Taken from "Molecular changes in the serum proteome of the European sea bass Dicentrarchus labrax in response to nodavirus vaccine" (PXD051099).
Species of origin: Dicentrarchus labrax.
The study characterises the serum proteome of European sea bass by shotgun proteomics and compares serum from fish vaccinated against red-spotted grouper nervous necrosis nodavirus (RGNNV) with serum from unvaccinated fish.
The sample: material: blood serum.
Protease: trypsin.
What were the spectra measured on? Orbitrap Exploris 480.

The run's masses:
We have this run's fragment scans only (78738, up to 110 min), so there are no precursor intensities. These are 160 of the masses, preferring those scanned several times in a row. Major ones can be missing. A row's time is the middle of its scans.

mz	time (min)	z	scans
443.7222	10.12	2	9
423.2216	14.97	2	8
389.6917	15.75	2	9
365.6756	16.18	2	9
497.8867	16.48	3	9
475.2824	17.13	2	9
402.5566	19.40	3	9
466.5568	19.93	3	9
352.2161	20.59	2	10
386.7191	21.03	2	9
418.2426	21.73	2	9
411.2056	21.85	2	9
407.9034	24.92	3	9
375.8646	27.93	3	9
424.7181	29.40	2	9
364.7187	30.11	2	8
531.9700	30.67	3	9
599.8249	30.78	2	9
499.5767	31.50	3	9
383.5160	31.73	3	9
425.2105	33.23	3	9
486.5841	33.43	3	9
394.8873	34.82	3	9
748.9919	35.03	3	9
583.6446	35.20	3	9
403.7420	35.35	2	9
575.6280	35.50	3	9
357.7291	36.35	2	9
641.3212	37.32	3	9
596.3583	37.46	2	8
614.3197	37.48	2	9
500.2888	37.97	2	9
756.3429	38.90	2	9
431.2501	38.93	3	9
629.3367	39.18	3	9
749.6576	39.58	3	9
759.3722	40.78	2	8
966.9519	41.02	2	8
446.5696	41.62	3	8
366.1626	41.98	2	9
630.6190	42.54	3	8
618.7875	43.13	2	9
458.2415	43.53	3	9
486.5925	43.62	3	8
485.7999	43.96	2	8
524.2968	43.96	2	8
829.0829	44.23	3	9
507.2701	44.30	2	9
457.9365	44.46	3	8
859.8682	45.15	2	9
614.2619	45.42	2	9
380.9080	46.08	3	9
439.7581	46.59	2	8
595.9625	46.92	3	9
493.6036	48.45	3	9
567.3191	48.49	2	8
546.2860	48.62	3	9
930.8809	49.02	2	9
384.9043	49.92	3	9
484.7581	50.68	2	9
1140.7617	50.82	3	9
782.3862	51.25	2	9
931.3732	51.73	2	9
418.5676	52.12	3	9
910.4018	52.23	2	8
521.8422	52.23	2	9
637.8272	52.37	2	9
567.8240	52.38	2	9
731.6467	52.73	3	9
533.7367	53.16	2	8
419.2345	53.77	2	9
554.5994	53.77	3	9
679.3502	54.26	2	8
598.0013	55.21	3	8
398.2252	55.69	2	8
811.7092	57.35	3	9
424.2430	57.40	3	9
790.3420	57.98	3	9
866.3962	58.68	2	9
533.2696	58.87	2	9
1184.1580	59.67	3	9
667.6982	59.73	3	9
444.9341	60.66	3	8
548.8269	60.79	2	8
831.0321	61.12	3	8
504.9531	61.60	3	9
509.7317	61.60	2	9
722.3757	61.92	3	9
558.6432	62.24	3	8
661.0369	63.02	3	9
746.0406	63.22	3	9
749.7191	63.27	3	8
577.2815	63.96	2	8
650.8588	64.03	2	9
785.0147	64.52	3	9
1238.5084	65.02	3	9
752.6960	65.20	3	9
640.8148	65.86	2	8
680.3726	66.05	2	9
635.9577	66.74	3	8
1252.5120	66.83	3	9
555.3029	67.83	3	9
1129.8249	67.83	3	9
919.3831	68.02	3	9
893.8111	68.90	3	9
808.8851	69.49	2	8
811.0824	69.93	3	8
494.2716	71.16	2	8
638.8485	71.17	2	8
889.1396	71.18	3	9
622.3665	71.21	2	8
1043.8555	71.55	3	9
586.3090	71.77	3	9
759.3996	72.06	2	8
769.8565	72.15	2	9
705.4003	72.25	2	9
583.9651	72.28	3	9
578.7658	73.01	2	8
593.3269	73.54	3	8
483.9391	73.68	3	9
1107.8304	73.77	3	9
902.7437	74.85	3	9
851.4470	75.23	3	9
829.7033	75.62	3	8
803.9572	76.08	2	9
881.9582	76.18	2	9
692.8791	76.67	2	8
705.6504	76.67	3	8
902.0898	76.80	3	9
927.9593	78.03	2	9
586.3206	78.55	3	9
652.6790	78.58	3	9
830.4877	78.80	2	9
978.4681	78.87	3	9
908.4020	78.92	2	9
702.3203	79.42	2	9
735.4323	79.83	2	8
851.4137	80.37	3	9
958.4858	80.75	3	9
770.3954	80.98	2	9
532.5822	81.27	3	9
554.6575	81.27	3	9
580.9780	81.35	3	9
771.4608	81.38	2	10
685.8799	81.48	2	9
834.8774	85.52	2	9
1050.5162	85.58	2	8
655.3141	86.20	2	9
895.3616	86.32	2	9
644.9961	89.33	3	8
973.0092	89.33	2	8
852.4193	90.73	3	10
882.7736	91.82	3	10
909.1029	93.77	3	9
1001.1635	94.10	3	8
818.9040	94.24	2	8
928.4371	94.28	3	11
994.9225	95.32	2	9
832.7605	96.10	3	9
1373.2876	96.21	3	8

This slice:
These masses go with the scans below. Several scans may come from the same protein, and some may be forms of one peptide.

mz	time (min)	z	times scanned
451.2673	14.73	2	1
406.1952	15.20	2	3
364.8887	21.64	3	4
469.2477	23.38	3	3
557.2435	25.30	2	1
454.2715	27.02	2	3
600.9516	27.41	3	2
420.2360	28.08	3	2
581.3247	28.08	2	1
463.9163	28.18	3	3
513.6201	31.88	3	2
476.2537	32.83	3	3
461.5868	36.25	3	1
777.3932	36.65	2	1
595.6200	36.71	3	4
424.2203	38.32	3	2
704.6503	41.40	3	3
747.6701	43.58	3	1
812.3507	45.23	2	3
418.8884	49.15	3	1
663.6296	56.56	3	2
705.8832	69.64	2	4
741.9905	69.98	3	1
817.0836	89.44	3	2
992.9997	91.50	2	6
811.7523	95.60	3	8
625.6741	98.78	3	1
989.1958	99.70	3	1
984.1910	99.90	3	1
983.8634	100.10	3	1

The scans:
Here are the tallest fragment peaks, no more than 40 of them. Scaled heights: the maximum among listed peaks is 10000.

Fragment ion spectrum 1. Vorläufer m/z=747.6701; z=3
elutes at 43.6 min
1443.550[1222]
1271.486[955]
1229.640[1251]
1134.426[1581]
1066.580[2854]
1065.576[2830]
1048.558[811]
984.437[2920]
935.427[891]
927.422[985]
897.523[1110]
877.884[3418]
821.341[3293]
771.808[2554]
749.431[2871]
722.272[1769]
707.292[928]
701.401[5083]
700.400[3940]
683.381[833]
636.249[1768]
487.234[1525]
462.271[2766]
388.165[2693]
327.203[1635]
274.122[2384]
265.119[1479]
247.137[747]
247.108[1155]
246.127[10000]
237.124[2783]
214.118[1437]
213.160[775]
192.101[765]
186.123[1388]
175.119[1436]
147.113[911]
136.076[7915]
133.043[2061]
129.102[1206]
Peak annotations: y1 (175.119), y9 (1134.426), y10 (1271.486), y10^2 (636.249), y12 (1443.550), y12^2 (722.272), y13^2 (771.808), y14^2 (821.341), y15^2 (877.884), y16^2 (927.422), y17^2 (984.437), b2 (274.122), b3 (388.165), b4 (487.234), a1 (133.043), a2 (246.127), internal NV-CO (186.123), internal VI (213.160), internal NV (214.118), internal INV (327.203)
Proposed sequence: C[Carbamidomethyl]INVIVVGDHGMEETHC[Carbamidomethyl]DR
Assignment confidence: 90%
From: SMB domain-containing protein (A0A8C4NZ37)

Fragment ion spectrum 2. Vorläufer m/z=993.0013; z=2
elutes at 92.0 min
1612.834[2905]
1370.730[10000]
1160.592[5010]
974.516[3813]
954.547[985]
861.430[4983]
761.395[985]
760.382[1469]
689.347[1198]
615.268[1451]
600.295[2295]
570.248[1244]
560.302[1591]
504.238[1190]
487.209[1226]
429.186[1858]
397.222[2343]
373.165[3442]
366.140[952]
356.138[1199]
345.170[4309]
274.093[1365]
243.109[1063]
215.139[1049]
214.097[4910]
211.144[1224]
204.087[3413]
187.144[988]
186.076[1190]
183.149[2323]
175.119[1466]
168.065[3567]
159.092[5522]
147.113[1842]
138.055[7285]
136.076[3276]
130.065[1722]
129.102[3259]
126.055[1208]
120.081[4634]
Peak annotations: y1 (147.113), y5 (560.302), y6 (689.347), y7 (760.382), y8 (861.430), y9 (974.516), y10 (1160.592), y12 (1370.730), y15 (1612.834), b2 (373.165), b4 (487.209), b5 (615.268), y1-H2O (129.102), a2 (345.170), internal PI-CO (183.149), internal IT-CO (187.144), internal PI (211.144), internal IT (215.139), internal GGQ (243.109), internal PIW (397.222), internal WGGQ (429.186), immonium W (159.092)
Proposed sequence: WWGGQPIWITAEEQGVK
Assignment confidence: 99%
From: SMB domain-containing protein (A0A8C4NZ37)

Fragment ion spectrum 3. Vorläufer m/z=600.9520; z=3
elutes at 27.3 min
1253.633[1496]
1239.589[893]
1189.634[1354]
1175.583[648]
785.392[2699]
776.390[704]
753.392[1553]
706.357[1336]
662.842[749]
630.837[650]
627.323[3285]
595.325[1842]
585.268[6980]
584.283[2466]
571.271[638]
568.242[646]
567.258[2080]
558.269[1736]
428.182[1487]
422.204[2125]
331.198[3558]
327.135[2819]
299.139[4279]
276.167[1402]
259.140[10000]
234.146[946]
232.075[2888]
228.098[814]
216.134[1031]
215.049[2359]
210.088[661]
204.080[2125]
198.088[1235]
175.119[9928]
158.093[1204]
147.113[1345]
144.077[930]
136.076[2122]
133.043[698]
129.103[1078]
Peak annotations: y1 (147.113), y2 (234.146), y3 (331.198), y10 (1253.633), y10^2 (627.323), y11^2 (662.842), y12^2 (706.357), y14^2 (785.392), b2 (232.075), y1-H2O (129.103), y2-H2O (216.134), y10-CH4SO (1189.634), y10-CH4SO^2 (595.325), y14-CH4SO^2 (753.392), y14-H2O^2 (776.390), a2 (204.080), immonium C(cam) (133.043), immonium Y (136.076)
Proposed sequence: AC[Carbamidomethyl]GTSAPYM[Oxidation]RPVYPSK
Assignment confidence: 90%
From: SMB domain-containing protein (A0A8C4NZ37)

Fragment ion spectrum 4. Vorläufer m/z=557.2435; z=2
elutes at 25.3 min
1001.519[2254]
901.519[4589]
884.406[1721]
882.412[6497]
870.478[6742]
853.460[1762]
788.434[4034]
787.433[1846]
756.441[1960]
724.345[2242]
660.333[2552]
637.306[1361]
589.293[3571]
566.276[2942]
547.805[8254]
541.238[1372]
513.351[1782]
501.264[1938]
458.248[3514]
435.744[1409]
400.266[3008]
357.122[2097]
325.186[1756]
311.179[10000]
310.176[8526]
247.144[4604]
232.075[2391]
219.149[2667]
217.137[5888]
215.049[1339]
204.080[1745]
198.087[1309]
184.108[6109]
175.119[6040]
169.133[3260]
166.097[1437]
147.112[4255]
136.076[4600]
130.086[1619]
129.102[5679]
Peak annotations: y1 (175.119), y4 (566.276), y5 (637.306), y6 (724.345), y8 (882.412), b2 (232.075), a2 (204.080), immonium Y (136.076)
Proposed sequence: AC[Carbamidomethyl]GTSAPYMR
Assignment confidence: 99%
From: SMB domain-containing protein (A0A8C4NZ37)

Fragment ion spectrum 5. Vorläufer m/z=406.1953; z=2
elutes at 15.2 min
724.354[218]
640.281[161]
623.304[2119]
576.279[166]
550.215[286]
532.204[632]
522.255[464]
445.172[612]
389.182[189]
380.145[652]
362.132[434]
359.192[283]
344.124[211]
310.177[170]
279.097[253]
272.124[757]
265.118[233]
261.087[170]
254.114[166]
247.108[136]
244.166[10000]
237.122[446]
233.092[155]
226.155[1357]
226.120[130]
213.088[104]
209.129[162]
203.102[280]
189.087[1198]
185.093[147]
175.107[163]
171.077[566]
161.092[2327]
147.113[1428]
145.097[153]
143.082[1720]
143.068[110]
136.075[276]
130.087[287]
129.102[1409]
Peak annotations: y1 (147.113), y2 (244.166), y3 (359.192), y4 (522.255), y5 (623.304), y6 (724.354), b2 (189.087), y1-H2O (129.102), y1-NH3 (130.087), y2-H2O (226.155), b2-H2O (171.077), b3-H2O (272.124), b5-H2O (550.215), a2 (161.092), internal TT-CO (175.107), internal DP-CO (185.093), internal TT (203.102), internal DP (213.088), internal TY-CO (237.122), internal TY-H2O (247.108), internal TY (265.118), internal YD (279.097), internal TYD-H2O (362.132), internal TYD (380.145), immonium Y (136.075)
Proposed sequence: STTYDPK
Assignment confidence: 99%
From: SMB domain-containing protein (A0A8C4NZ37)

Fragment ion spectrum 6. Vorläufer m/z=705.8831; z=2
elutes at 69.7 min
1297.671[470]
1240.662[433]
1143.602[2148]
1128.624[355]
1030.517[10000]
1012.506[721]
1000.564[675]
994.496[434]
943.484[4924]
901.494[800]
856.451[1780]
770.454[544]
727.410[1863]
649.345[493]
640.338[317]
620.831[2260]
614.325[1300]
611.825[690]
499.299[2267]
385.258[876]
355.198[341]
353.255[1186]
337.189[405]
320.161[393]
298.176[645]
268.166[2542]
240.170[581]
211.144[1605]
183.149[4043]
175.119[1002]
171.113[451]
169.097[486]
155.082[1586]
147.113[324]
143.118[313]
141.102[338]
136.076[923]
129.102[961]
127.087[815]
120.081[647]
Peak annotations: y1 (175.119), y3 (385.258), y4 (499.299), y5 (614.325), y6 (727.410), y7 (856.451), y8 (943.484), y9 (1030.517), y10 (1143.602), y11 (1240.662), y11^2 (620.831), y12 (1297.671), y12^2 (649.345), b2 (171.113), b3 (268.166), y9-H2O (1012.506), y11-H2O^2 (611.825), y12-H2O^2 (640.338), a2 (143.118), a3 (240.170), internal GP-CO (127.087), internal GP (155.082), internal PL-CO (183.149), internal PL (211.144), internal PLS (298.176), internal GPLS (355.198)
Proposed sequence: LGPLSSELDNPLR
Assignment confidence: 99%
From: SMB domain-containing protein (A0A8C4NZ37)

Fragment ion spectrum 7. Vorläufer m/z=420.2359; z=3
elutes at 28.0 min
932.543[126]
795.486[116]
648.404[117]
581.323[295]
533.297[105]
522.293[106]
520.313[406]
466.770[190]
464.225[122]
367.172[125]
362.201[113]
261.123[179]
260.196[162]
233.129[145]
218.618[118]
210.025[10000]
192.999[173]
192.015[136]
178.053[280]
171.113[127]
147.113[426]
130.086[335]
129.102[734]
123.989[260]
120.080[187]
Peak annotations: y1 (147.113), y2 (260.196), y4 (520.313), y5 (648.404), y6 (795.486), y7 (932.543), y7^2 (466.770), y9^2 (581.323), b4 (464.225), y1-H2O (129.102), y1-NH3 (130.086), y8-NH3^2 (522.293), a2 (171.113), immonium F (120.080)
Proposed sequence: PTQHFKPYLK
Assignment confidence: 99%
From: SMB domain-containing protein (A0A8C4NZ37)

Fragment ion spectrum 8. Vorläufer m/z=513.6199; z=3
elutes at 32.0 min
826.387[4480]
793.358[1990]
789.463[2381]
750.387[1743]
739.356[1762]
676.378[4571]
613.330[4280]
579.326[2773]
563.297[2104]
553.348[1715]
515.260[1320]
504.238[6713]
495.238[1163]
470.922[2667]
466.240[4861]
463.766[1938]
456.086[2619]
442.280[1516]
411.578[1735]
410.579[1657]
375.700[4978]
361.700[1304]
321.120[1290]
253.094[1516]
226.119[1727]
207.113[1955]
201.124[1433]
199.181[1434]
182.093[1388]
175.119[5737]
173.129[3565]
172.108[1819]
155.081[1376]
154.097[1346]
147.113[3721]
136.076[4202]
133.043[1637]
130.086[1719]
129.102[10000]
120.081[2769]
Peak annotations: y1 (147.113), y4 (563.297), y5 (676.378), y6 (789.463), y7^2 (463.766), b5 (613.330), b6 (750.387), b6^2 (375.700), y1-H2O (129.102), y1-NH3 (130.086)
Proposed sequence: RIEDVHLLMERK
Assignment confidence: 90%
From: SMB domain-containing protein (A0A8C4NZ37)
Likely interfering peptide: QASC[Carbamidomethyl]LGFSR (2+), giving y1 (175.119), y4 (466.240), y5 (579.326), y6 (739.356), y7 (826.387)

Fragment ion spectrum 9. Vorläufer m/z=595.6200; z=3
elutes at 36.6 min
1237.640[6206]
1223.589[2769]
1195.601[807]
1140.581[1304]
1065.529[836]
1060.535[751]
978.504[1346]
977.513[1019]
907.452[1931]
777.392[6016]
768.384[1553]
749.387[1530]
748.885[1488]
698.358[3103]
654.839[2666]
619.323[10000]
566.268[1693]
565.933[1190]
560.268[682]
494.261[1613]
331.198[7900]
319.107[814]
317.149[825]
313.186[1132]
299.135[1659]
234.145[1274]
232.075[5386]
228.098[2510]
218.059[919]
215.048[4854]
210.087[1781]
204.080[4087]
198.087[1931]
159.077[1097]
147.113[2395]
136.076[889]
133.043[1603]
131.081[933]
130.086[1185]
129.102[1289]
Against scan 3, the neutral mass is about 16.00 Da lighter. Recurring here: that scan's b2, y1, y2 and y3. Moved by the same mass, divided by the ion's charge: scan 3's y10 to 1237.640, y10^2 to 619.323, y11^2 to 654.839, y12^2 to 698.358, y14^2 to 777.392.
Peak annotations: y1 (147.113), y2 (234.145), y3 (331.198), y4 (494.261), y9 (1140.581), y10 (1237.640), y10^2 (619.323), y11^2 (654.839), y12^2 (698.358), y13^2 (748.885), y14^2 (777.392), b2 (232.075), y1-H2O (129.102), y1-NH3 (130.086), y3-H2O (313.186), y14-H2O^2 (768.384), a2 (204.080), internal GT-CO (131.081), internal GT (159.077), internal C[Carbamidomethyl]G (218.059), internal C[Carbamidomethyl]GT (319.107), immonium C(cam) (133.043), immonium Y (136.076), y13^2 isotope (749.387)
Proposed sequence: AC[Carbamidomethyl]GTSAPYMRPVYPSK
Assignment confidence: 99%
From: SMB domain-containing protein (A0A8C4NZ37)

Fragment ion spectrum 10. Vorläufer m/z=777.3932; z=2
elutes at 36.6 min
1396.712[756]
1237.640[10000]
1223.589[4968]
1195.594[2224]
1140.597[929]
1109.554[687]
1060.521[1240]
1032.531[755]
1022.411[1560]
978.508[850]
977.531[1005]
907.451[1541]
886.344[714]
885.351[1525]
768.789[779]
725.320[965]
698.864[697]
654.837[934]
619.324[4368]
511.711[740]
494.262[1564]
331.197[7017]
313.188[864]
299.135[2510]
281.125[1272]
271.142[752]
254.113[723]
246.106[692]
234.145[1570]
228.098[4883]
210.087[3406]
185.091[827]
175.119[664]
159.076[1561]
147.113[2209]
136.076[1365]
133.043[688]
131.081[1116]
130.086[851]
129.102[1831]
Relative to scan 9, the neutral mass is about 231.07 Da lighter. Recurring here: that scan's y1, y2, y3, y4, y9, y10, y10^2 and y11^2.
Peak annotations: y1 (147.113), y2 (234.145), y3 (331.197), y4 (494.262), y8 (977.531), y9 (1140.597), y10 (1237.640), y10^2 (619.324), y11^2 (654.837), b2 (159.076), b3 (246.106), b10 (1060.521), b11 (1223.589), y1-H2O (129.102), y1-NH3 (130.086), y3-H2O (313.188), b3-H2O (228.098), b4-H2O (299.135), a2 (131.081), a10 (1032.531), a11 (1195.594), internal PS (185.091), immonium Y (136.076)
Proposed sequence: GTSAPYMRPVYPSK
Assignment confidence: 99%
From: SMB domain-containing protein (A0A8C4NZ37)

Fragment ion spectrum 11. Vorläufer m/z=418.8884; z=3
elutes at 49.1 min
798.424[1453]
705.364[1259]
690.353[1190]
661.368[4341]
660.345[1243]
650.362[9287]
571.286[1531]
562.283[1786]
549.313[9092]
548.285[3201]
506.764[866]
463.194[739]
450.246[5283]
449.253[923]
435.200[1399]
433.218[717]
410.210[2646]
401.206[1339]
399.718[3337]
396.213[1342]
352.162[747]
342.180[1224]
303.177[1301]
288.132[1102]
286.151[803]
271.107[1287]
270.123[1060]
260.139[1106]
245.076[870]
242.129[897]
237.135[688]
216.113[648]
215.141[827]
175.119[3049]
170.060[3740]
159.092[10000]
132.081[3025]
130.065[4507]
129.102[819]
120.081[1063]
Peak annotations: y1 (175.119), y3 (435.200), y4 (548.285), y5 (661.368), y6 (798.424), y6^2 (399.718), y7^2 (449.253), y8^2 (506.764), y9^2 (571.286), y2-H2O (286.151), y9-H2O^2 (562.283), a2 (215.141), internal DVH (352.162)
Proposed sequence: IEDVHLLMER
Assignment confidence: 99%
From: SMB domain-containing protein (A0A8C4NZ37)

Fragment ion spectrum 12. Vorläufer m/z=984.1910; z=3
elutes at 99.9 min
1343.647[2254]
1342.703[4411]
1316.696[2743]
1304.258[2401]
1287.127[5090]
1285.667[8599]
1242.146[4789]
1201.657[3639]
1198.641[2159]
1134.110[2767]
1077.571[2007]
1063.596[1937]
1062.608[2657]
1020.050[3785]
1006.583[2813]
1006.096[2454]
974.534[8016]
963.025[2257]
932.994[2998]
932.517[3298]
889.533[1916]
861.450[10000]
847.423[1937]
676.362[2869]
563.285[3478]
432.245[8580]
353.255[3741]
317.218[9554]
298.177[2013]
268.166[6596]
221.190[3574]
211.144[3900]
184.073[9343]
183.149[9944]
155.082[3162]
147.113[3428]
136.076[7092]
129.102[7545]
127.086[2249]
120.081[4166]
Peak annotations: y1 (147.113), y3 (317.218), y4 (432.245), y5 (563.285), y6 (676.362), y8 (861.450), y9 (974.534), y11 (1201.657), y12 (1316.696), y17^2 (963.025), y18^2 (1020.050), y19^2 (1077.571), y20^2 (1134.110), y21^2 (1198.641), y22^2 (1242.146), y23^2 (1285.667), b3 (268.166), y1-H2O (129.102), internal GP-CO (127.086), internal GP (155.082), internal PL-CO (183.149), internal PL (211.144), internal PLS (298.177)
Proposed sequence: LGPLSSELDNPLREIDNIIGQLMN[Deamidated]GLK
Assignment confidence: 98%
From: SMB domain-containing protein (A0A8C4NZ37)

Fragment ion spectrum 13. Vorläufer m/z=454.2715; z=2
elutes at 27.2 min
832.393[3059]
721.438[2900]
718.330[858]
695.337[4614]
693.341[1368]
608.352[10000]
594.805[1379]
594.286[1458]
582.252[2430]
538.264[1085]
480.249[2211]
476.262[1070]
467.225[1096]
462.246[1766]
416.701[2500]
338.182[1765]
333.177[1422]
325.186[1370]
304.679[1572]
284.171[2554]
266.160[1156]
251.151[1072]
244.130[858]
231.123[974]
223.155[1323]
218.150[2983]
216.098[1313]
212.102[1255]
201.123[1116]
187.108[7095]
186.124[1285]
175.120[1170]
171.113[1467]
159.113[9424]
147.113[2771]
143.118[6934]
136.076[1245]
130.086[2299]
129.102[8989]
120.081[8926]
Peak annotations: y1 (147.113), y2 (284.171), y5 (608.352), y5^2 (304.679), y6 (721.438), b2 (187.108), y1-H2O (129.102), y1-NH3 (130.086), y2-H2O (266.160), a2 (159.113), internal IPN (325.186), internal PNIH (462.246)
Proposed sequence: SVIPNIHK
Assignment confidence: 99%
From: SMB domain-containing protein (A0A8C4NZ37)
Likely interfering peptide: AVIDKHIDEYR (3+), giving b2 (171.113), y1 (175.120), y2 (338.182), y3 (467.225), y4 (582.252), y5 (695.337), y6 (832.393)

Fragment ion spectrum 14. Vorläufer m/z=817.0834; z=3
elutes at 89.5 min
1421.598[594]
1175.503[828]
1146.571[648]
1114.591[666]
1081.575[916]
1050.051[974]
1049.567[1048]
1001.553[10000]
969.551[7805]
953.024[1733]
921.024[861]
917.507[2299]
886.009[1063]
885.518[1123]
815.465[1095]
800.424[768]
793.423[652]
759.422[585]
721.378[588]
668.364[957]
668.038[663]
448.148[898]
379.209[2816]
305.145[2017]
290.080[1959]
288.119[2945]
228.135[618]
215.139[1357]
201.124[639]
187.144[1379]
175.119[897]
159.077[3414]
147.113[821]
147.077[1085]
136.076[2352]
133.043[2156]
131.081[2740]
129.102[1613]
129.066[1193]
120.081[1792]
Peak annotations: y1 (175.119), y3 (379.209), y7 (793.423), y14^2 (815.465), y16^2 (917.507), y17^2 (953.024), y18^2 (1001.553), y19^2 (1081.575), y19^3 (721.378), b2 (159.077), b3 (288.119), b4 (448.148), y17-CH4SO^2 (921.024), y18-CH4SO^2 (969.551), y19-CH4SO^2 (1049.567), a2 (131.081), internal AG (129.066), internal LS (201.124), internal EC[Carbamidomethyl] (290.080), immonium F (120.081), immonium C(cam) (133.043)
Proposed sequence: SAEC[Carbamidomethyl]PAGFIRPPLIM[Oxidation]LSVDGFR
Assignment confidence: 90%
From: SMB domain-containing protein (A0A8C4NZ37)

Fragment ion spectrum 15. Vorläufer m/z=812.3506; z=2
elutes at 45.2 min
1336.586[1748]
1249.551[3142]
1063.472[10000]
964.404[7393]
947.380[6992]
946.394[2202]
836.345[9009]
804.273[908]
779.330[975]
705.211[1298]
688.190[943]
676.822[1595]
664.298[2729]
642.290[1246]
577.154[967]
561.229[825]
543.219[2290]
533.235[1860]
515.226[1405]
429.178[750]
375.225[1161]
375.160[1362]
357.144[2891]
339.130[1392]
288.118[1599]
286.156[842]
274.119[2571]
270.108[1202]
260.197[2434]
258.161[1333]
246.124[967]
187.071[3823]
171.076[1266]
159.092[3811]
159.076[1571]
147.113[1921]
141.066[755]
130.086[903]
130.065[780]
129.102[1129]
Peak annotations: y1 (147.113), y2 (260.197), y3 (375.225), y5 (664.298), y6 (779.330), y7 (836.345), y8 (964.404), y9 (1063.472), y10 (1249.551), y11 (1336.586), b2 (187.071), b3 (288.118), b5 (561.229), y1-H2O (129.102), y1-NH3 (130.086), y8-H2O (946.394), y8-NH3 (947.380), b3-H2O (270.108), b4-H2O (357.144), b5-H2O (543.219), b6-H2O (642.290), a2 (159.076), a5 (533.235), internal SW-CO (246.124), internal WV-CO (258.161), internal SW (274.119), internal WV (286.156), immonium W (159.092)
Proposed sequence: GETSWVQGDC[Carbamidomethyl]EDIK
Assignment confidence: 99%
From: SMB domain-containing protein (A0A8C4NZ37)

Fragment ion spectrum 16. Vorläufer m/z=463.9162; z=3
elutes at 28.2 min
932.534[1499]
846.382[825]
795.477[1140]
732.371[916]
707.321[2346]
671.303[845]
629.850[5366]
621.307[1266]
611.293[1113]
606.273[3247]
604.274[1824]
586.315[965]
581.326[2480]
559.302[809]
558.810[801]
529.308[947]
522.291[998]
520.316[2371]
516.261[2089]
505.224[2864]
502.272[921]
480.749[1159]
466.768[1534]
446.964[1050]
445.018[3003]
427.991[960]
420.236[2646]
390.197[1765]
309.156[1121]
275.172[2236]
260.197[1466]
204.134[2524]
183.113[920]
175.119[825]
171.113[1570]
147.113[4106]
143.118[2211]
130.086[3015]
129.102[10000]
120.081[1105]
Compared with scan 7, this peptide measures about 131.04 Da heavier. Shared peaks include scan 7's y1, y2, y4, y6, y7, y7^2 and y9^2.
Peak annotations: y1 (147.113), y2 (260.197), y4 (520.316), y6 (795.477), y7 (932.534), y7^2 (466.768), y9^2 (581.326), y10^2 (629.850), y10^3 (420.236), y1-H2O (129.102), y1-NH3 (130.086), y8-NH3^2 (522.291), internal PTQHF (611.293), immonium F (120.081)
Proposed sequence: MPTQHFKPYLK
Assignment confidence: 99%
From: SMB domain-containing protein (A0A8C4NZ37)

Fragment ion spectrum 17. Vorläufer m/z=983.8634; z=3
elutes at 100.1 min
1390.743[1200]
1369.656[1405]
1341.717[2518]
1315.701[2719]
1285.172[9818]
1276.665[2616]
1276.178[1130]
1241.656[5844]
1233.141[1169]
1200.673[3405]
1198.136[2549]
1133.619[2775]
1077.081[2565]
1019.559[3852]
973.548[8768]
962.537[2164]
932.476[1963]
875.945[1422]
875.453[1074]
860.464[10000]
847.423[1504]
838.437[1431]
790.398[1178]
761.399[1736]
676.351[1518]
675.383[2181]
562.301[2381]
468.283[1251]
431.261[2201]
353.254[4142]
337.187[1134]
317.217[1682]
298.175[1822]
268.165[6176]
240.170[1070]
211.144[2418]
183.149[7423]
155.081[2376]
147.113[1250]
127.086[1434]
Compared with scan 12, the neutral mass is about 0.98 Da lighter. Shared peaks include scan 12's b3, y1 and y3. Shifted by that mass: that scan's y4 to 431.261, y5 to 562.301, y6 to 675.383, y8 to 860.464, y9 to 973.548.
Peak annotations: y1 (147.113), y3 (317.217), y4 (431.261), y5 (562.301), y6 (675.383), y8 (860.464), y9 (973.548), y11 (1200.673), y12 (1315.701), y17^2 (962.537), y18^2 (1019.559), y19^2 (1077.081), y20^2 (1133.619), y21^2 (1198.136), y22^2 (1241.656), y23^2 (1285.172), y24^2 (1341.717), b3 (268.165), b5 (468.283), b14^2 (761.399), b16^2 (875.453), b17^2 (932.476), y22-NH3^2 (1233.141), y23-NH3^2 (1276.665), a3 (240.170), internal GP-CO (127.086), internal GP (155.081), internal PL-CO (183.149), internal PL (211.144), internal PLS (298.175)
Proposed sequence: LGPLSSELDNPLREIDNIIGQLMNGLK
Assignment confidence: 99%
From: SMB domain-containing protein (A0A8C4NZ37)

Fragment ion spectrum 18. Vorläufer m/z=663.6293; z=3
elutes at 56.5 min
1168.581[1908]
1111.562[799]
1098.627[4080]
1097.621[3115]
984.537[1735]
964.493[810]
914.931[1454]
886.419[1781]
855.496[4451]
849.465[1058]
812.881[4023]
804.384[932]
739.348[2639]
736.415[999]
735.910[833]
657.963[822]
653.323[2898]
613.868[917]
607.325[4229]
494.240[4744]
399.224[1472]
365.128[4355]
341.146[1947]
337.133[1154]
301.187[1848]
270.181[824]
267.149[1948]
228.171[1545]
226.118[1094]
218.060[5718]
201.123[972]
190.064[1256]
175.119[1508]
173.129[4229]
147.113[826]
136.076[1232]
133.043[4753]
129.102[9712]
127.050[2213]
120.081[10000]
Peak annotations: y1 (175.119), y4 (494.240), y5 (607.325), y7 (849.465), y8 (964.493), y9 (1111.562), y10 (1168.581), y11^2 (653.323), y13^2 (739.348), y14^2 (812.881), y15^2 (886.419), y16^2 (914.931), b2 (218.060), b3 (365.128), a1 (133.043), a2 (190.064), a3 (337.133), precursor-NH3^3 (657.963), immonium F (120.081)
Proposed sequence: C[Carbamidomethyl]GFFGDHGFDNKITSMR
Assignment confidence: 99%
From: SMB domain-containing protein (A0A8C4NZ37)

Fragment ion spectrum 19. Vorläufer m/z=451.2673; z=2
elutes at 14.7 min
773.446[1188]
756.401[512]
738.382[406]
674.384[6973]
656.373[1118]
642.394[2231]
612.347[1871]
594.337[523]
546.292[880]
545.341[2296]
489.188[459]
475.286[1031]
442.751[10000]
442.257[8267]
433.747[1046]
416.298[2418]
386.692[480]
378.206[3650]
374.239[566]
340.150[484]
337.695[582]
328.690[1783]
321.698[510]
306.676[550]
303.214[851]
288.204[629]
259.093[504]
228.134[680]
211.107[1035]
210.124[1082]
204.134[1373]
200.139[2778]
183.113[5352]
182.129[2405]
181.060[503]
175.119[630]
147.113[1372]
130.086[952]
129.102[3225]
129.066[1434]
Peak annotations: y1 (175.119), y2 (288.204), y3 (416.298), y4 (545.341), y5 (642.394), y5^2 (321.698), y6-NH3 (756.401), precursor-NH3^2 (442.751)
Proposed sequence: KMPEKLR
Assignment confidence: 99%
From: SMB domain-containing protein (A0A8C4NZ37)

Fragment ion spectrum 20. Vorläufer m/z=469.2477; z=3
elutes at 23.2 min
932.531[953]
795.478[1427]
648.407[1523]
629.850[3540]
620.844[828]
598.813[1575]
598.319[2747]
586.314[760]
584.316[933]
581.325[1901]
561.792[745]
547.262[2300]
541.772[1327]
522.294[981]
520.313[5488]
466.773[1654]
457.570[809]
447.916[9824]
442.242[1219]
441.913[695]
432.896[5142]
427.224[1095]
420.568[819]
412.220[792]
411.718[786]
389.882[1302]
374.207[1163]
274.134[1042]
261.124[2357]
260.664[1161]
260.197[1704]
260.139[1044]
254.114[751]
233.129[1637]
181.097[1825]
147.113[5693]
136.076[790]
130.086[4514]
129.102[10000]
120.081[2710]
Against scan 16, this peptide measures about 15.99 Da heavier. The peaks in common include that scan's y1, y2, y4, y6, y7, y7^2, y9^2 and y10^2.
Peak annotations: y1 (147.113), y2 (260.197), y4 (520.313), y4^2 (260.664), y5 (648.407), y6 (795.478), y7 (932.531), y7^2 (466.773), y9^2 (581.325), y10^2 (629.850), y1-H2O (129.102), y1-NH3 (130.086), y8-NH3^2 (522.294), y10-H2O^2 (620.844), b2-CH4SO (181.097), b5-CH4SO (547.262), precursor-CH4SO^3 (447.916), internal PYL (374.207), immonium F (120.081), immonium Y (136.076)
Proposed sequence: M[Oxidation]PTQHFKPYLK
Assignment confidence: 99%
From: SMB domain-containing protein (A0A8C4NZ37)

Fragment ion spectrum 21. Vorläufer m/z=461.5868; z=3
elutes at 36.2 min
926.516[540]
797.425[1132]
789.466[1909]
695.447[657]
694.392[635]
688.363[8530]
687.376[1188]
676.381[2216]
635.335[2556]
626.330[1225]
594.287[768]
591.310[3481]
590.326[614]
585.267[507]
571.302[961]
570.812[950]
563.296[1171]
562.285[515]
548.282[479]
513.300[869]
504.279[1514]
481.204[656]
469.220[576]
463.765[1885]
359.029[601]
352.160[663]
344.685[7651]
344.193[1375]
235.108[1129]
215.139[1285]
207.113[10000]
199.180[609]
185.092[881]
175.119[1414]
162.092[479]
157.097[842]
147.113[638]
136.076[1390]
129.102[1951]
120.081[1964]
Compared with scan 11, this peptide measures about 128.10 Da heavier. Shifted by that mass, divided by the ion's charge: scan 11's y3 to 563.296 (y4 here), y4 to 676.381 (y5 here), y5 to 789.466 (y6 here), y6 to 926.516 (y7 here), y6^2 to 463.765 (y7^2 here).
Peak annotations: y1 (147.113), y4 (563.296), y5 (676.381), y6 (789.466), y7 (926.516), y7^2 (463.765), y8^2 (513.300), y9^2 (570.812), y10^2 (635.335), b5 (594.287), y1-H2O (129.102), y10-H2O^2 (626.330), a2 (215.139), internal DVH (352.160), internal EDVH (481.204)
Proposed sequence: IEDVHLLMERK
Assignment confidence: 99%
From: SMB domain-containing protein (A0A8C4NZ37)

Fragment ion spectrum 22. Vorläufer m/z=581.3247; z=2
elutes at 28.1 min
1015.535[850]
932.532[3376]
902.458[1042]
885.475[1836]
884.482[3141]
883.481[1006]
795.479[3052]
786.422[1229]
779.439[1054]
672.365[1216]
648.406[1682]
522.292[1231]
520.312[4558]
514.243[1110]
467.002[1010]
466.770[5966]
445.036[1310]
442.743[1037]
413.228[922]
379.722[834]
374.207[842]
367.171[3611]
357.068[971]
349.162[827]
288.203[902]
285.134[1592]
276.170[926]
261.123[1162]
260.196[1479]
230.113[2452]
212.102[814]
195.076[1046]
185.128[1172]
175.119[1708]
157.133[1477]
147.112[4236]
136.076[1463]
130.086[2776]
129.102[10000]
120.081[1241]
Compared with scan 7, this peptide measures about 97.05 Da lighter. The peaks in common include scan 7's y1, y2, y4, y5, y6, y7 and y7^2. Shifted by that mass: that scan's b4 to 367.171 (b3 here).
Peak annotations: y1 (147.112), y2 (260.196), y4 (520.312), y5 (648.406), y6 (795.479), y7 (932.532), y7^2 (466.770), b2 (230.113), b3 (367.171), b4 (514.243), b8 (1015.535), y1-H2O (129.102), y1-NH3 (130.086), b2-H2O (212.102), b3-H2O (349.162), internal PY (261.123), internal FK (276.170), internal HF (285.134), internal PYL (374.207), internal HFK (413.228), immonium F (120.081), immonium Y (136.076)
Proposed sequence: TQHFKPYLK
Assignment confidence: 99%
From: SMB domain-containing protein (A0A8C4NZ37)

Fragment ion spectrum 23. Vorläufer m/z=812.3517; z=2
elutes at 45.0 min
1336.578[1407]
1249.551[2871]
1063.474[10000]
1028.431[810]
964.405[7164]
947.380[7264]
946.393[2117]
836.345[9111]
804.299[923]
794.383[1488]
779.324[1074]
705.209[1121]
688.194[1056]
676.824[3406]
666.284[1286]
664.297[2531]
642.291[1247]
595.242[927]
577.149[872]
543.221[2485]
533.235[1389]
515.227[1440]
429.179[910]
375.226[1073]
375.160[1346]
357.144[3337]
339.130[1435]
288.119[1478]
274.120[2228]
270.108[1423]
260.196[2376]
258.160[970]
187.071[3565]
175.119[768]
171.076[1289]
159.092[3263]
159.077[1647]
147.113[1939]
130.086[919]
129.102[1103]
The same precursor as scan 15 and at about the same time. Recurring here: that scan's y3, y5, y6, y7, y8, y9, y10 and y11.
Peak annotations: y1 (147.113), y2 (260.196), y3 (375.226), y5 (664.297), y6 (779.324), y7 (836.345), y8 (964.405), y9 (1063.474), y10 (1249.551), y11 (1336.578), b2 (187.071), b3 (288.119), y1-H2O (129.102), y1-NH3 (130.086), y8-H2O (946.393), y8-NH3 (947.380), b3-H2O (270.108), b4-H2O (357.144), b5-H2O (543.221), b6-H2O (642.291), a2 (159.077), internal SW (274.120), immonium W (159.092)
Proposed sequence: GETSWVQGDC[Carbamidomethyl]EDIK
Assignment confidence: 99%
From: SMB domain-containing protein (A0A8C4NZ37)

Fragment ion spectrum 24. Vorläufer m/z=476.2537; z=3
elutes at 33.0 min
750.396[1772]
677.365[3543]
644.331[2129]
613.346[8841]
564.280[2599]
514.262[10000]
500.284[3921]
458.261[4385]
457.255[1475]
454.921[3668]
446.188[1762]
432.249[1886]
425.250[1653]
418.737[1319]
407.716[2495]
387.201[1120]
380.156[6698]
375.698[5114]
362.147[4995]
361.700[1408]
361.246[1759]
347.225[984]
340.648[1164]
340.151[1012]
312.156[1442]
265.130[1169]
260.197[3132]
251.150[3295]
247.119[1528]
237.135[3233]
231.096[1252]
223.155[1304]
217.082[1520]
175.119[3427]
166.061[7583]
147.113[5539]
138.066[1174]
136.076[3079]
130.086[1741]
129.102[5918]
Compared with scan 8, this peptide measures about 112.10 Da lighter. Recurring here: scan 8's b6 and b6^2. Moved by the same mass, divided by the ion's charge: scan 8's y5 to 564.280 (y4 here), y6 to 677.365 (y5 here), y7^2 to 407.716 (y6^2 here).
Peak annotations: y1 (175.119), y4 (564.280), y5 (677.365), y6^2 (407.716), y7^2 (457.255), b4 (514.262), b6 (750.396), b6^2 (375.698), y3-CH4SO (387.201), y4-CH4SO (500.284), y7-CH4SO^2 (425.250), precursor-CH4SO^3 (454.921)
Proposed sequence: RIEDVHLLM[Oxidation]ER
Assignment confidence: 99%
From: SMB domain-containing protein (A0A8C4NZ37)

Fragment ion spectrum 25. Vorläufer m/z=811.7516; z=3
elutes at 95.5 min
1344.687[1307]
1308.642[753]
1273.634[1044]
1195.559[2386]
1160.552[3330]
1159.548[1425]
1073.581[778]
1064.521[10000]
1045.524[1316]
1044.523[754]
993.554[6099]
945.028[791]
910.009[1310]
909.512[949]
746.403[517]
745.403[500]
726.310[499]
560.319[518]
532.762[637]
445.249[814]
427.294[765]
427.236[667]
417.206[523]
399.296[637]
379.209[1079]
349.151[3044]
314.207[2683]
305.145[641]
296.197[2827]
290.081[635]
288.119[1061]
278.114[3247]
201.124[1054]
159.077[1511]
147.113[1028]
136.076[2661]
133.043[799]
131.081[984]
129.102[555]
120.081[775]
Against scan 14, this peptide measures about 16.00 Da lighter. Shared peaks include scan 14's b2, b3 and y3. Shifted by that mass, divided by the ion's charge: scan 14's y16^2 to 909.512, y17^2 to 945.028, y18^2 to 993.554.
Peak annotations: y3 (379.209), y16^2 (909.512), y17^2 (945.028), y18^2 (993.554), b2 (159.077), b3 (288.119), a2 (131.081), internal IMLS (445.249), immonium F (120.081), immonium C(cam) (133.043), y16^2 isotope (910.009)
Proposed sequence: SAEC[Carbamidomethyl]PAGFIRPPLIMLSVDGFR
Assignment confidence: 90%
From: SMB domain-containing protein (A0A8C4NZ37)
Likely interfering peptide: ISLLMPEMFVAGSAR (2+), giving b2 (201.124), b3 (314.207), b4 (427.294), y6 (560.319), y10 (1064.521), y11 (1195.559), y12 (1308.642)

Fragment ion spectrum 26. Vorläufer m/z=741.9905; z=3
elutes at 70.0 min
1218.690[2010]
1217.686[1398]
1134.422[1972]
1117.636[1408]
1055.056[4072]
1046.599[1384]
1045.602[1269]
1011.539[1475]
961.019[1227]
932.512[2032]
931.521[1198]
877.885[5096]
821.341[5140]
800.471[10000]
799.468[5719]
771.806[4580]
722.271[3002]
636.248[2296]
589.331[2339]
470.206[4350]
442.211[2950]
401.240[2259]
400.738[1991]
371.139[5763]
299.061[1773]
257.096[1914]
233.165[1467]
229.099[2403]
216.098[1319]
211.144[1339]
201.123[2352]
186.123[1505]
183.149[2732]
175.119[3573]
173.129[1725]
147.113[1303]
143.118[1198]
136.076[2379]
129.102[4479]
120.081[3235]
Compared with scan 1, this peptide measures about 17.04 Da lighter. The peaks in common include scan 1's y1, y9, y10^2, y12^2, y13^2, y14^2 and y15^2. Moved by the same mass: that scan's b4 to 470.206.
Peak annotations: y1 (175.119), y9 (1134.422), y10^2 (636.248), y12^2 (722.271), y13^2 (771.806), y14^2 (821.341), y15^2 (877.885), b2 (257.096), b3 (371.139), b4 (470.206), a2 (229.099), a4 (442.211)
Proposed sequence: C[Pyro-carbamidomethyl]INVIVVGDHGMEETHC[Carbamidomethyl]DR
Assignment confidence: 75%
From: SMB domain-containing protein (A0A8C4NZ37), if the peptide is right

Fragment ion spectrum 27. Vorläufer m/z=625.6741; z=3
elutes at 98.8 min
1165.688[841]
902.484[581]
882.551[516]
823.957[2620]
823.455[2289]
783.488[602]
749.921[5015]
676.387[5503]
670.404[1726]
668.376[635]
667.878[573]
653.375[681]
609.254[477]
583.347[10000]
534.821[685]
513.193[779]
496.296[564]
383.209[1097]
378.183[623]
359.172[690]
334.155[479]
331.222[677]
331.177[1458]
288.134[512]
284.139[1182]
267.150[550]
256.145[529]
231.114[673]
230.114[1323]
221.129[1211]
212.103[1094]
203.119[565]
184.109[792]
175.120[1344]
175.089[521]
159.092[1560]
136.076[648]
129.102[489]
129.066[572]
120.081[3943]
Peak annotations: y1 (175.120), y2 (331.222), y5 (670.404), y6 (783.488), y7 (882.551), y8^2 (534.821), y9 (1165.688), y9^2 (583.347), y10^2 (676.387), y11^2 (749.921), y12^2 (823.455), y14^2 (902.484), b2 (129.066), b3 (230.114), y5-NH3 (653.375), y10-NH3^2 (667.878), b3-H2O (212.103), b4-H2O (359.172), internal WP-CO (256.145), internal WP (284.139), internal FW (334.155), internal PWV (383.209), internal PWVI (496.296), immonium F (120.081), immonium W (159.092), y10-NH3^2 isotope (668.376), y12^2 isotope (823.957)
Proposed sequence: AGTFFWPWVIPLERR
Assignment confidence: 99%
From: SMB domain-containing protein (A0A8C4NZ37)

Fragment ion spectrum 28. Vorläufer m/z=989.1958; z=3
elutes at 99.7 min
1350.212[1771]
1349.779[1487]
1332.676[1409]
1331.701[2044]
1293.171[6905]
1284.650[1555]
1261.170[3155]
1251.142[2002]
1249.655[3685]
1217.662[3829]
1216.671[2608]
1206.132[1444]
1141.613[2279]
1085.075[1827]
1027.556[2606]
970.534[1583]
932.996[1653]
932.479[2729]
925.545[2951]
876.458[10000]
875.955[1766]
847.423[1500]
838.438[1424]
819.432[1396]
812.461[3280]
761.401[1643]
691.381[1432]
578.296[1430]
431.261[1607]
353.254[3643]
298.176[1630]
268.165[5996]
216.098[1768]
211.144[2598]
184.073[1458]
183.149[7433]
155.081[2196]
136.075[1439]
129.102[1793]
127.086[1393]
Relative to scan 17, this peptide measures about 16.00 Da heavier. The peaks in common include that scan's b3, b14^2, b17^2 and y4. Moved by the same mass: scan 17's y5 to 578.296, y6 to 691.381, y8 to 876.458, y11 to 1216.671, y12 to 1331.701.
Peak annotations: y4 (431.261), y5 (578.296), y6 (691.381), y7 (819.432), y8 (876.458), y11 (1216.671), y12 (1331.701), y17^2 (970.534), y18^2 (1027.556), y19^2 (1085.075), y20^2 (1141.613), y21^2 (1206.132), y22^2 (1249.655), y23^2 (1293.171), b3 (268.165), b14^2 (761.401), b17^2 (932.479), y1-H2O (129.102), y8-CH4SO (812.461), y9-CH4SO (925.545), y23-CH4SO^2 (1261.170), y23-NH3^2 (1284.650), internal GP-CO (127.086), internal GP (155.081), internal PL-CO (183.149), internal PL (211.144), internal PLS (298.176)
Proposed sequence: LGPLSSELDNPLREIDNIIGQLM[Oxidation]NGLK
Assignment confidence: 99%
From: SMB domain-containing protein (A0A8C4NZ37)

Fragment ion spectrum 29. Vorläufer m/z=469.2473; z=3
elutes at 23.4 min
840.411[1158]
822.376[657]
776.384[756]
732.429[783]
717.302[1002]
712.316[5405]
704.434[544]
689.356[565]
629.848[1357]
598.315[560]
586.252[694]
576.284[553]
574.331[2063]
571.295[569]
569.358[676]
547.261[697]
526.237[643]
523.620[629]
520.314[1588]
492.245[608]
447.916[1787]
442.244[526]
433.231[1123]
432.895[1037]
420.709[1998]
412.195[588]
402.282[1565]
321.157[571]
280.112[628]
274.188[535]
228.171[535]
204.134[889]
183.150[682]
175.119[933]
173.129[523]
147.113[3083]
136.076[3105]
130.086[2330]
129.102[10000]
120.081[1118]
Same precursor as scan 20 and at about the same time. Recurring here: scan 20's y1, y4 and y10^2.
Peak annotations: y1 (147.113), y4 (520.314), y10^2 (629.848), b8^2 (492.245), y1-H2O (129.102), y1-NH3 (130.086), b5-CH4SO (547.261), precursor-CH4SO^3 (447.916), immonium F (120.081), immonium Y (136.076)
Proposed sequence: M[Oxidation]PTQHFKPYLK
Assignment confidence: 90%
From: SMB domain-containing protein (A0A8C4NZ37)

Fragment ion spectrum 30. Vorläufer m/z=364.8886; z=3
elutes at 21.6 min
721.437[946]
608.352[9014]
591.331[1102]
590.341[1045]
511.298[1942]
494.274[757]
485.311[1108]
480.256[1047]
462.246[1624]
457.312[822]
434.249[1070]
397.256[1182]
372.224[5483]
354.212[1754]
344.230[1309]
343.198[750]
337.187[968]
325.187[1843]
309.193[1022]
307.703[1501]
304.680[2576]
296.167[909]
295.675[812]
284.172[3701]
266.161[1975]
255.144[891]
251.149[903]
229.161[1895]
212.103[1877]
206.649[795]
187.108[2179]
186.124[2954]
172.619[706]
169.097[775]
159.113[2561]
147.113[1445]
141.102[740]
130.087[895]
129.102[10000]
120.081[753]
Relative to scan 13, the neutral mass is about 185.12 Da heavier. Shared peaks include scan 13's y1, y2, y5, y5^2 and y6. Shifted by that mass: scan 13's b2 to 372.224 (b4 here).
Peak annotations: y1 (147.113), y2 (284.172), y3 (397.256), y4 (511.298), y5 (608.352), y5^2 (304.680), y6 (721.437), b2 (186.124), b4 (372.224), b5 (485.311), y1-H2O (129.102), y1-NH3 (130.087), y2-H2O (266.161), y4-NH3 (494.274), y5-NH3 (591.331), y5-NH3^2 (296.167), b2-NH3 (169.097), b3-H2O (255.144), b4-H2O (354.212), a4 (344.230), a5 (457.312), internal SV-CO (159.113), internal SV (187.108), internal PN (212.103), internal IH (251.149), internal IPN (325.187), internal PNIH (462.246)
Proposed sequence: GKSVIPNIHK
Assignment confidence: 99%
From: SMB domain-containing protein (A0A8C4NZ37)

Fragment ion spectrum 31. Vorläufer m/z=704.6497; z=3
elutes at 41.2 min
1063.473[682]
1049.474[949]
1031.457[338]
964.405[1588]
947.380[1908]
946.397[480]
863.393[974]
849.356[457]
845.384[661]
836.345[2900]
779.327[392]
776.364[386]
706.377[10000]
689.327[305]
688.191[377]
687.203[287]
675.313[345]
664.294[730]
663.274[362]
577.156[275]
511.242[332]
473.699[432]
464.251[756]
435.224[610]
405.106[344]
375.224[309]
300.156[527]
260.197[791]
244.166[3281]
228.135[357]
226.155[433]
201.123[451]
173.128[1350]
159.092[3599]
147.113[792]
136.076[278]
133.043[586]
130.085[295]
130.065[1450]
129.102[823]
Against scan 23, the neutral mass is about 488.24 Da heavier. Shared peaks include scan 23's y1, y2, y3, y5, y6, y7, y8 and y9. Moved by the same mass: scan 23's b2 to 675.313 (b6 here), b3 to 776.364 (b7 here).
Peak annotations: y1 (147.113), y2 (260.197), y3 (375.224), y5 (664.294), y6 (779.327), y7 (836.345), y8 (964.405), y9 (1063.473), b2 (201.123), b6 (675.313), b7 (776.364), b8 (863.393), b9 (1049.474), y1-H2O (129.102), y1-NH3 (130.085), y8-H2O (946.397), y8-NH3 (947.380), y8-H2O^2 (473.699), b8-H2O (845.384), b9-H2O (1031.457), a2 (173.128), internal VQ (228.135), internal DC[Carbamidomethyl]E (405.106), immonium C(cam) (133.043), immonium W (159.092)
Proposed sequence: SLC[Carbamidomethyl]KGETSWVQGDC[Carbamidomethyl]EDIK
Assignment confidence: 99%
From: SMB domain-containing protein (A0A8C4NZ37)

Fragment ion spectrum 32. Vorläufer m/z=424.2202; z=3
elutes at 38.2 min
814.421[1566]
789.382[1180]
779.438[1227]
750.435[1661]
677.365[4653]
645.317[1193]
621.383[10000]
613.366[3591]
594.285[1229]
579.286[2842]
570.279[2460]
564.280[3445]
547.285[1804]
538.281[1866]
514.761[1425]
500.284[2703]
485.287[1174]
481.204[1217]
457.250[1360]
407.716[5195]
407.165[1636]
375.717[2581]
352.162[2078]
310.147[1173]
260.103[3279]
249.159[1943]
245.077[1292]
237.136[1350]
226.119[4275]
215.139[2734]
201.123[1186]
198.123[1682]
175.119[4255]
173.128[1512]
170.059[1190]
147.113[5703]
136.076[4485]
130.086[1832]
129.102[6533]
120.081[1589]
Relative to scan 11, this peptide measures about 16.00 Da heavier. Shared peaks include scan 11's y1. Moved by the same mass, divided by the ion's charge: scan 11's y4 to 564.280, y5 to 677.365, y6 to 814.421, y6^2 to 407.716, y7^2 to 457.250.
Peak annotations: y1 (175.119), y4 (564.280), y5 (677.365), y6 (814.421), y6^2 (407.716), y7^2 (457.250), y8^2 (514.761), y9^2 (579.286), b5 (594.285), y4-CH4SO (500.284), y5-CH4SO (613.366), y6-CH4SO^2 (375.717), y9-CH4SO^2 (547.285), y9-H2O^2 (570.279), a2 (215.139), internal DVH (352.162), internal EDVH (481.204)
Proposed sequence: IEDVHLLM[Oxidation]ER
Assignment confidence: 99%
From: SMB domain-containing protein (A0A8C4NZ37)

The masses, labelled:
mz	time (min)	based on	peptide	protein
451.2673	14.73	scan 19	KMPEKLR	SMB domain-containing protein (A0A8C4NZ37)
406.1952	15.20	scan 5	STTYDPK	SMB domain-containing protein (A0A8C4NZ37)
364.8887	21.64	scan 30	GKSVIPNIHK	SMB domain-containing protein (A0A8C4NZ37)
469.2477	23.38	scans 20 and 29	M[Oxidation]PTQHFKPYLK	SMB domain-containing protein (A0A8C4NZ37)
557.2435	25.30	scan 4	AC[Carbamidomethyl]GTSAPYMR	SMB domain-containing protein (A0A8C4NZ37)
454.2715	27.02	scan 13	SVIPNIHK	SMB domain-containing protein (A0A8C4NZ37)
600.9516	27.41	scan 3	AC[Carbamidomethyl]GTSAPYM[Oxidation]RPVYPSK	SMB domain-containing protein (A0A8C4NZ37)
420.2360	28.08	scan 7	PTQHFKPYLK	SMB domain-containing protein (A0A8C4NZ37)
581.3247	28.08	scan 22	TQHFKPYLK	SMB domain-containing protein (A0A8C4NZ37)
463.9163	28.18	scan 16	MPTQHFKPYLK	SMB domain-containing protein (A0A8C4NZ37)
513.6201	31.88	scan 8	RIEDVHLLMERK	SMB domain-containing protein (A0A8C4NZ37)
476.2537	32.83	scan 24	RIEDVHLLM[Oxidation]ER	SMB domain-containing protein (A0A8C4NZ37)
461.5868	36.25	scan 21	IEDVHLLMERK	SMB domain-containing protein (A0A8C4NZ37)
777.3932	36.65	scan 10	GTSAPYMRPVYPSK	SMB domain-containing protein (A0A8C4NZ37)
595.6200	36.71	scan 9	AC[Carbamidomethyl]GTSAPYMRPVYPSK	SMB domain-containing protein (A0A8C4NZ37)
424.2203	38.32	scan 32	IEDVHLLM[Oxidation]ER	SMB domain-containing protein (A0A8C4NZ37)
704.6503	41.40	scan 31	SLC[Carbamidomethyl]KGETSWVQGDC[Carbamidomethyl]EDIK	SMB domain-containing protein (A0A8C4NZ37)
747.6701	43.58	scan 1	C[Carbamidomethyl]INVIVVGDHGMEETHC[Carbamidomethyl]DR	SMB domain-containing protein (A0A8C4NZ37)
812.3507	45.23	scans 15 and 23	GETSWVQGDC[Carbamidomethyl]EDIK	SMB domain-containing protein (A0A8C4NZ37)
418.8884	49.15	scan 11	IEDVHLLMER	SMB domain-containing protein (A0A8C4NZ37)
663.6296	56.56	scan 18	C[Carbamidomethyl]GFFGDHGFDNKITSMR	SMB domain-containing protein (A0A8C4NZ37)
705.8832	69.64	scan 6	LGPLSSELDNPLR	SMB domain-containing protein (A0A8C4NZ37)
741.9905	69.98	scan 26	C[Pyro-carbamidomethyl]INVIVVGDHGMEETHC[Carbamidomethyl]DR (uncertain)	SMB domain-containing protein (A0A8C4NZ37), if the peptide is right
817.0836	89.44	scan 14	SAEC[Carbamidomethyl]PAGFIRPPLIM[Oxidation]LSVDGFR	SMB domain-containing protein (A0A8C4NZ37)
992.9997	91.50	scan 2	WWGGQPIWITAEEQGVK	SMB domain-containing protein (A0A8C4NZ37)
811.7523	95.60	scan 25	SAEC[Carbamidomethyl]PAGFIRPPLIMLSVDGFR	SMB domain-containing protein (A0A8C4NZ37)
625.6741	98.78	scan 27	AGTFFWPWVIPLERR	SMB domain-containing protein (A0A8C4NZ37)
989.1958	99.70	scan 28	LGPLSSELDNPLREIDNIIGQLM[Oxidation]NGLK	SMB domain-containing protein (A0A8C4NZ37)
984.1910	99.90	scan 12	LGPLSSELDNPLREIDNIIGQLMN[Deamidated]GLK	SMB domain-containing protein (A0A8C4NZ37)
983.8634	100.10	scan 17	LGPLSSELDNPLREIDNIIGQLMNGLK	SMB domain-containing protein (A0A8C4NZ37)

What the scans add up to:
- Scans 1, 2, 3, 4, 5, 6, 7, 8, 9, 10, 11, 12, 13, 14, 15, 16, 17, 18, 19, 20, 21, 22, 23, 24, 25, 27, 28, 29, 30, 31 and 32: 23 peptides of SMB domain-containing protein (A0A8C4NZ37). These scans cover residues 215-254, 261-270, 273-288, 333-364, 397-423, 430-448, 479-485, 495-505, 519-530, 536-542 and 545-561 of its 940 residues. Scan 26 may belong here too.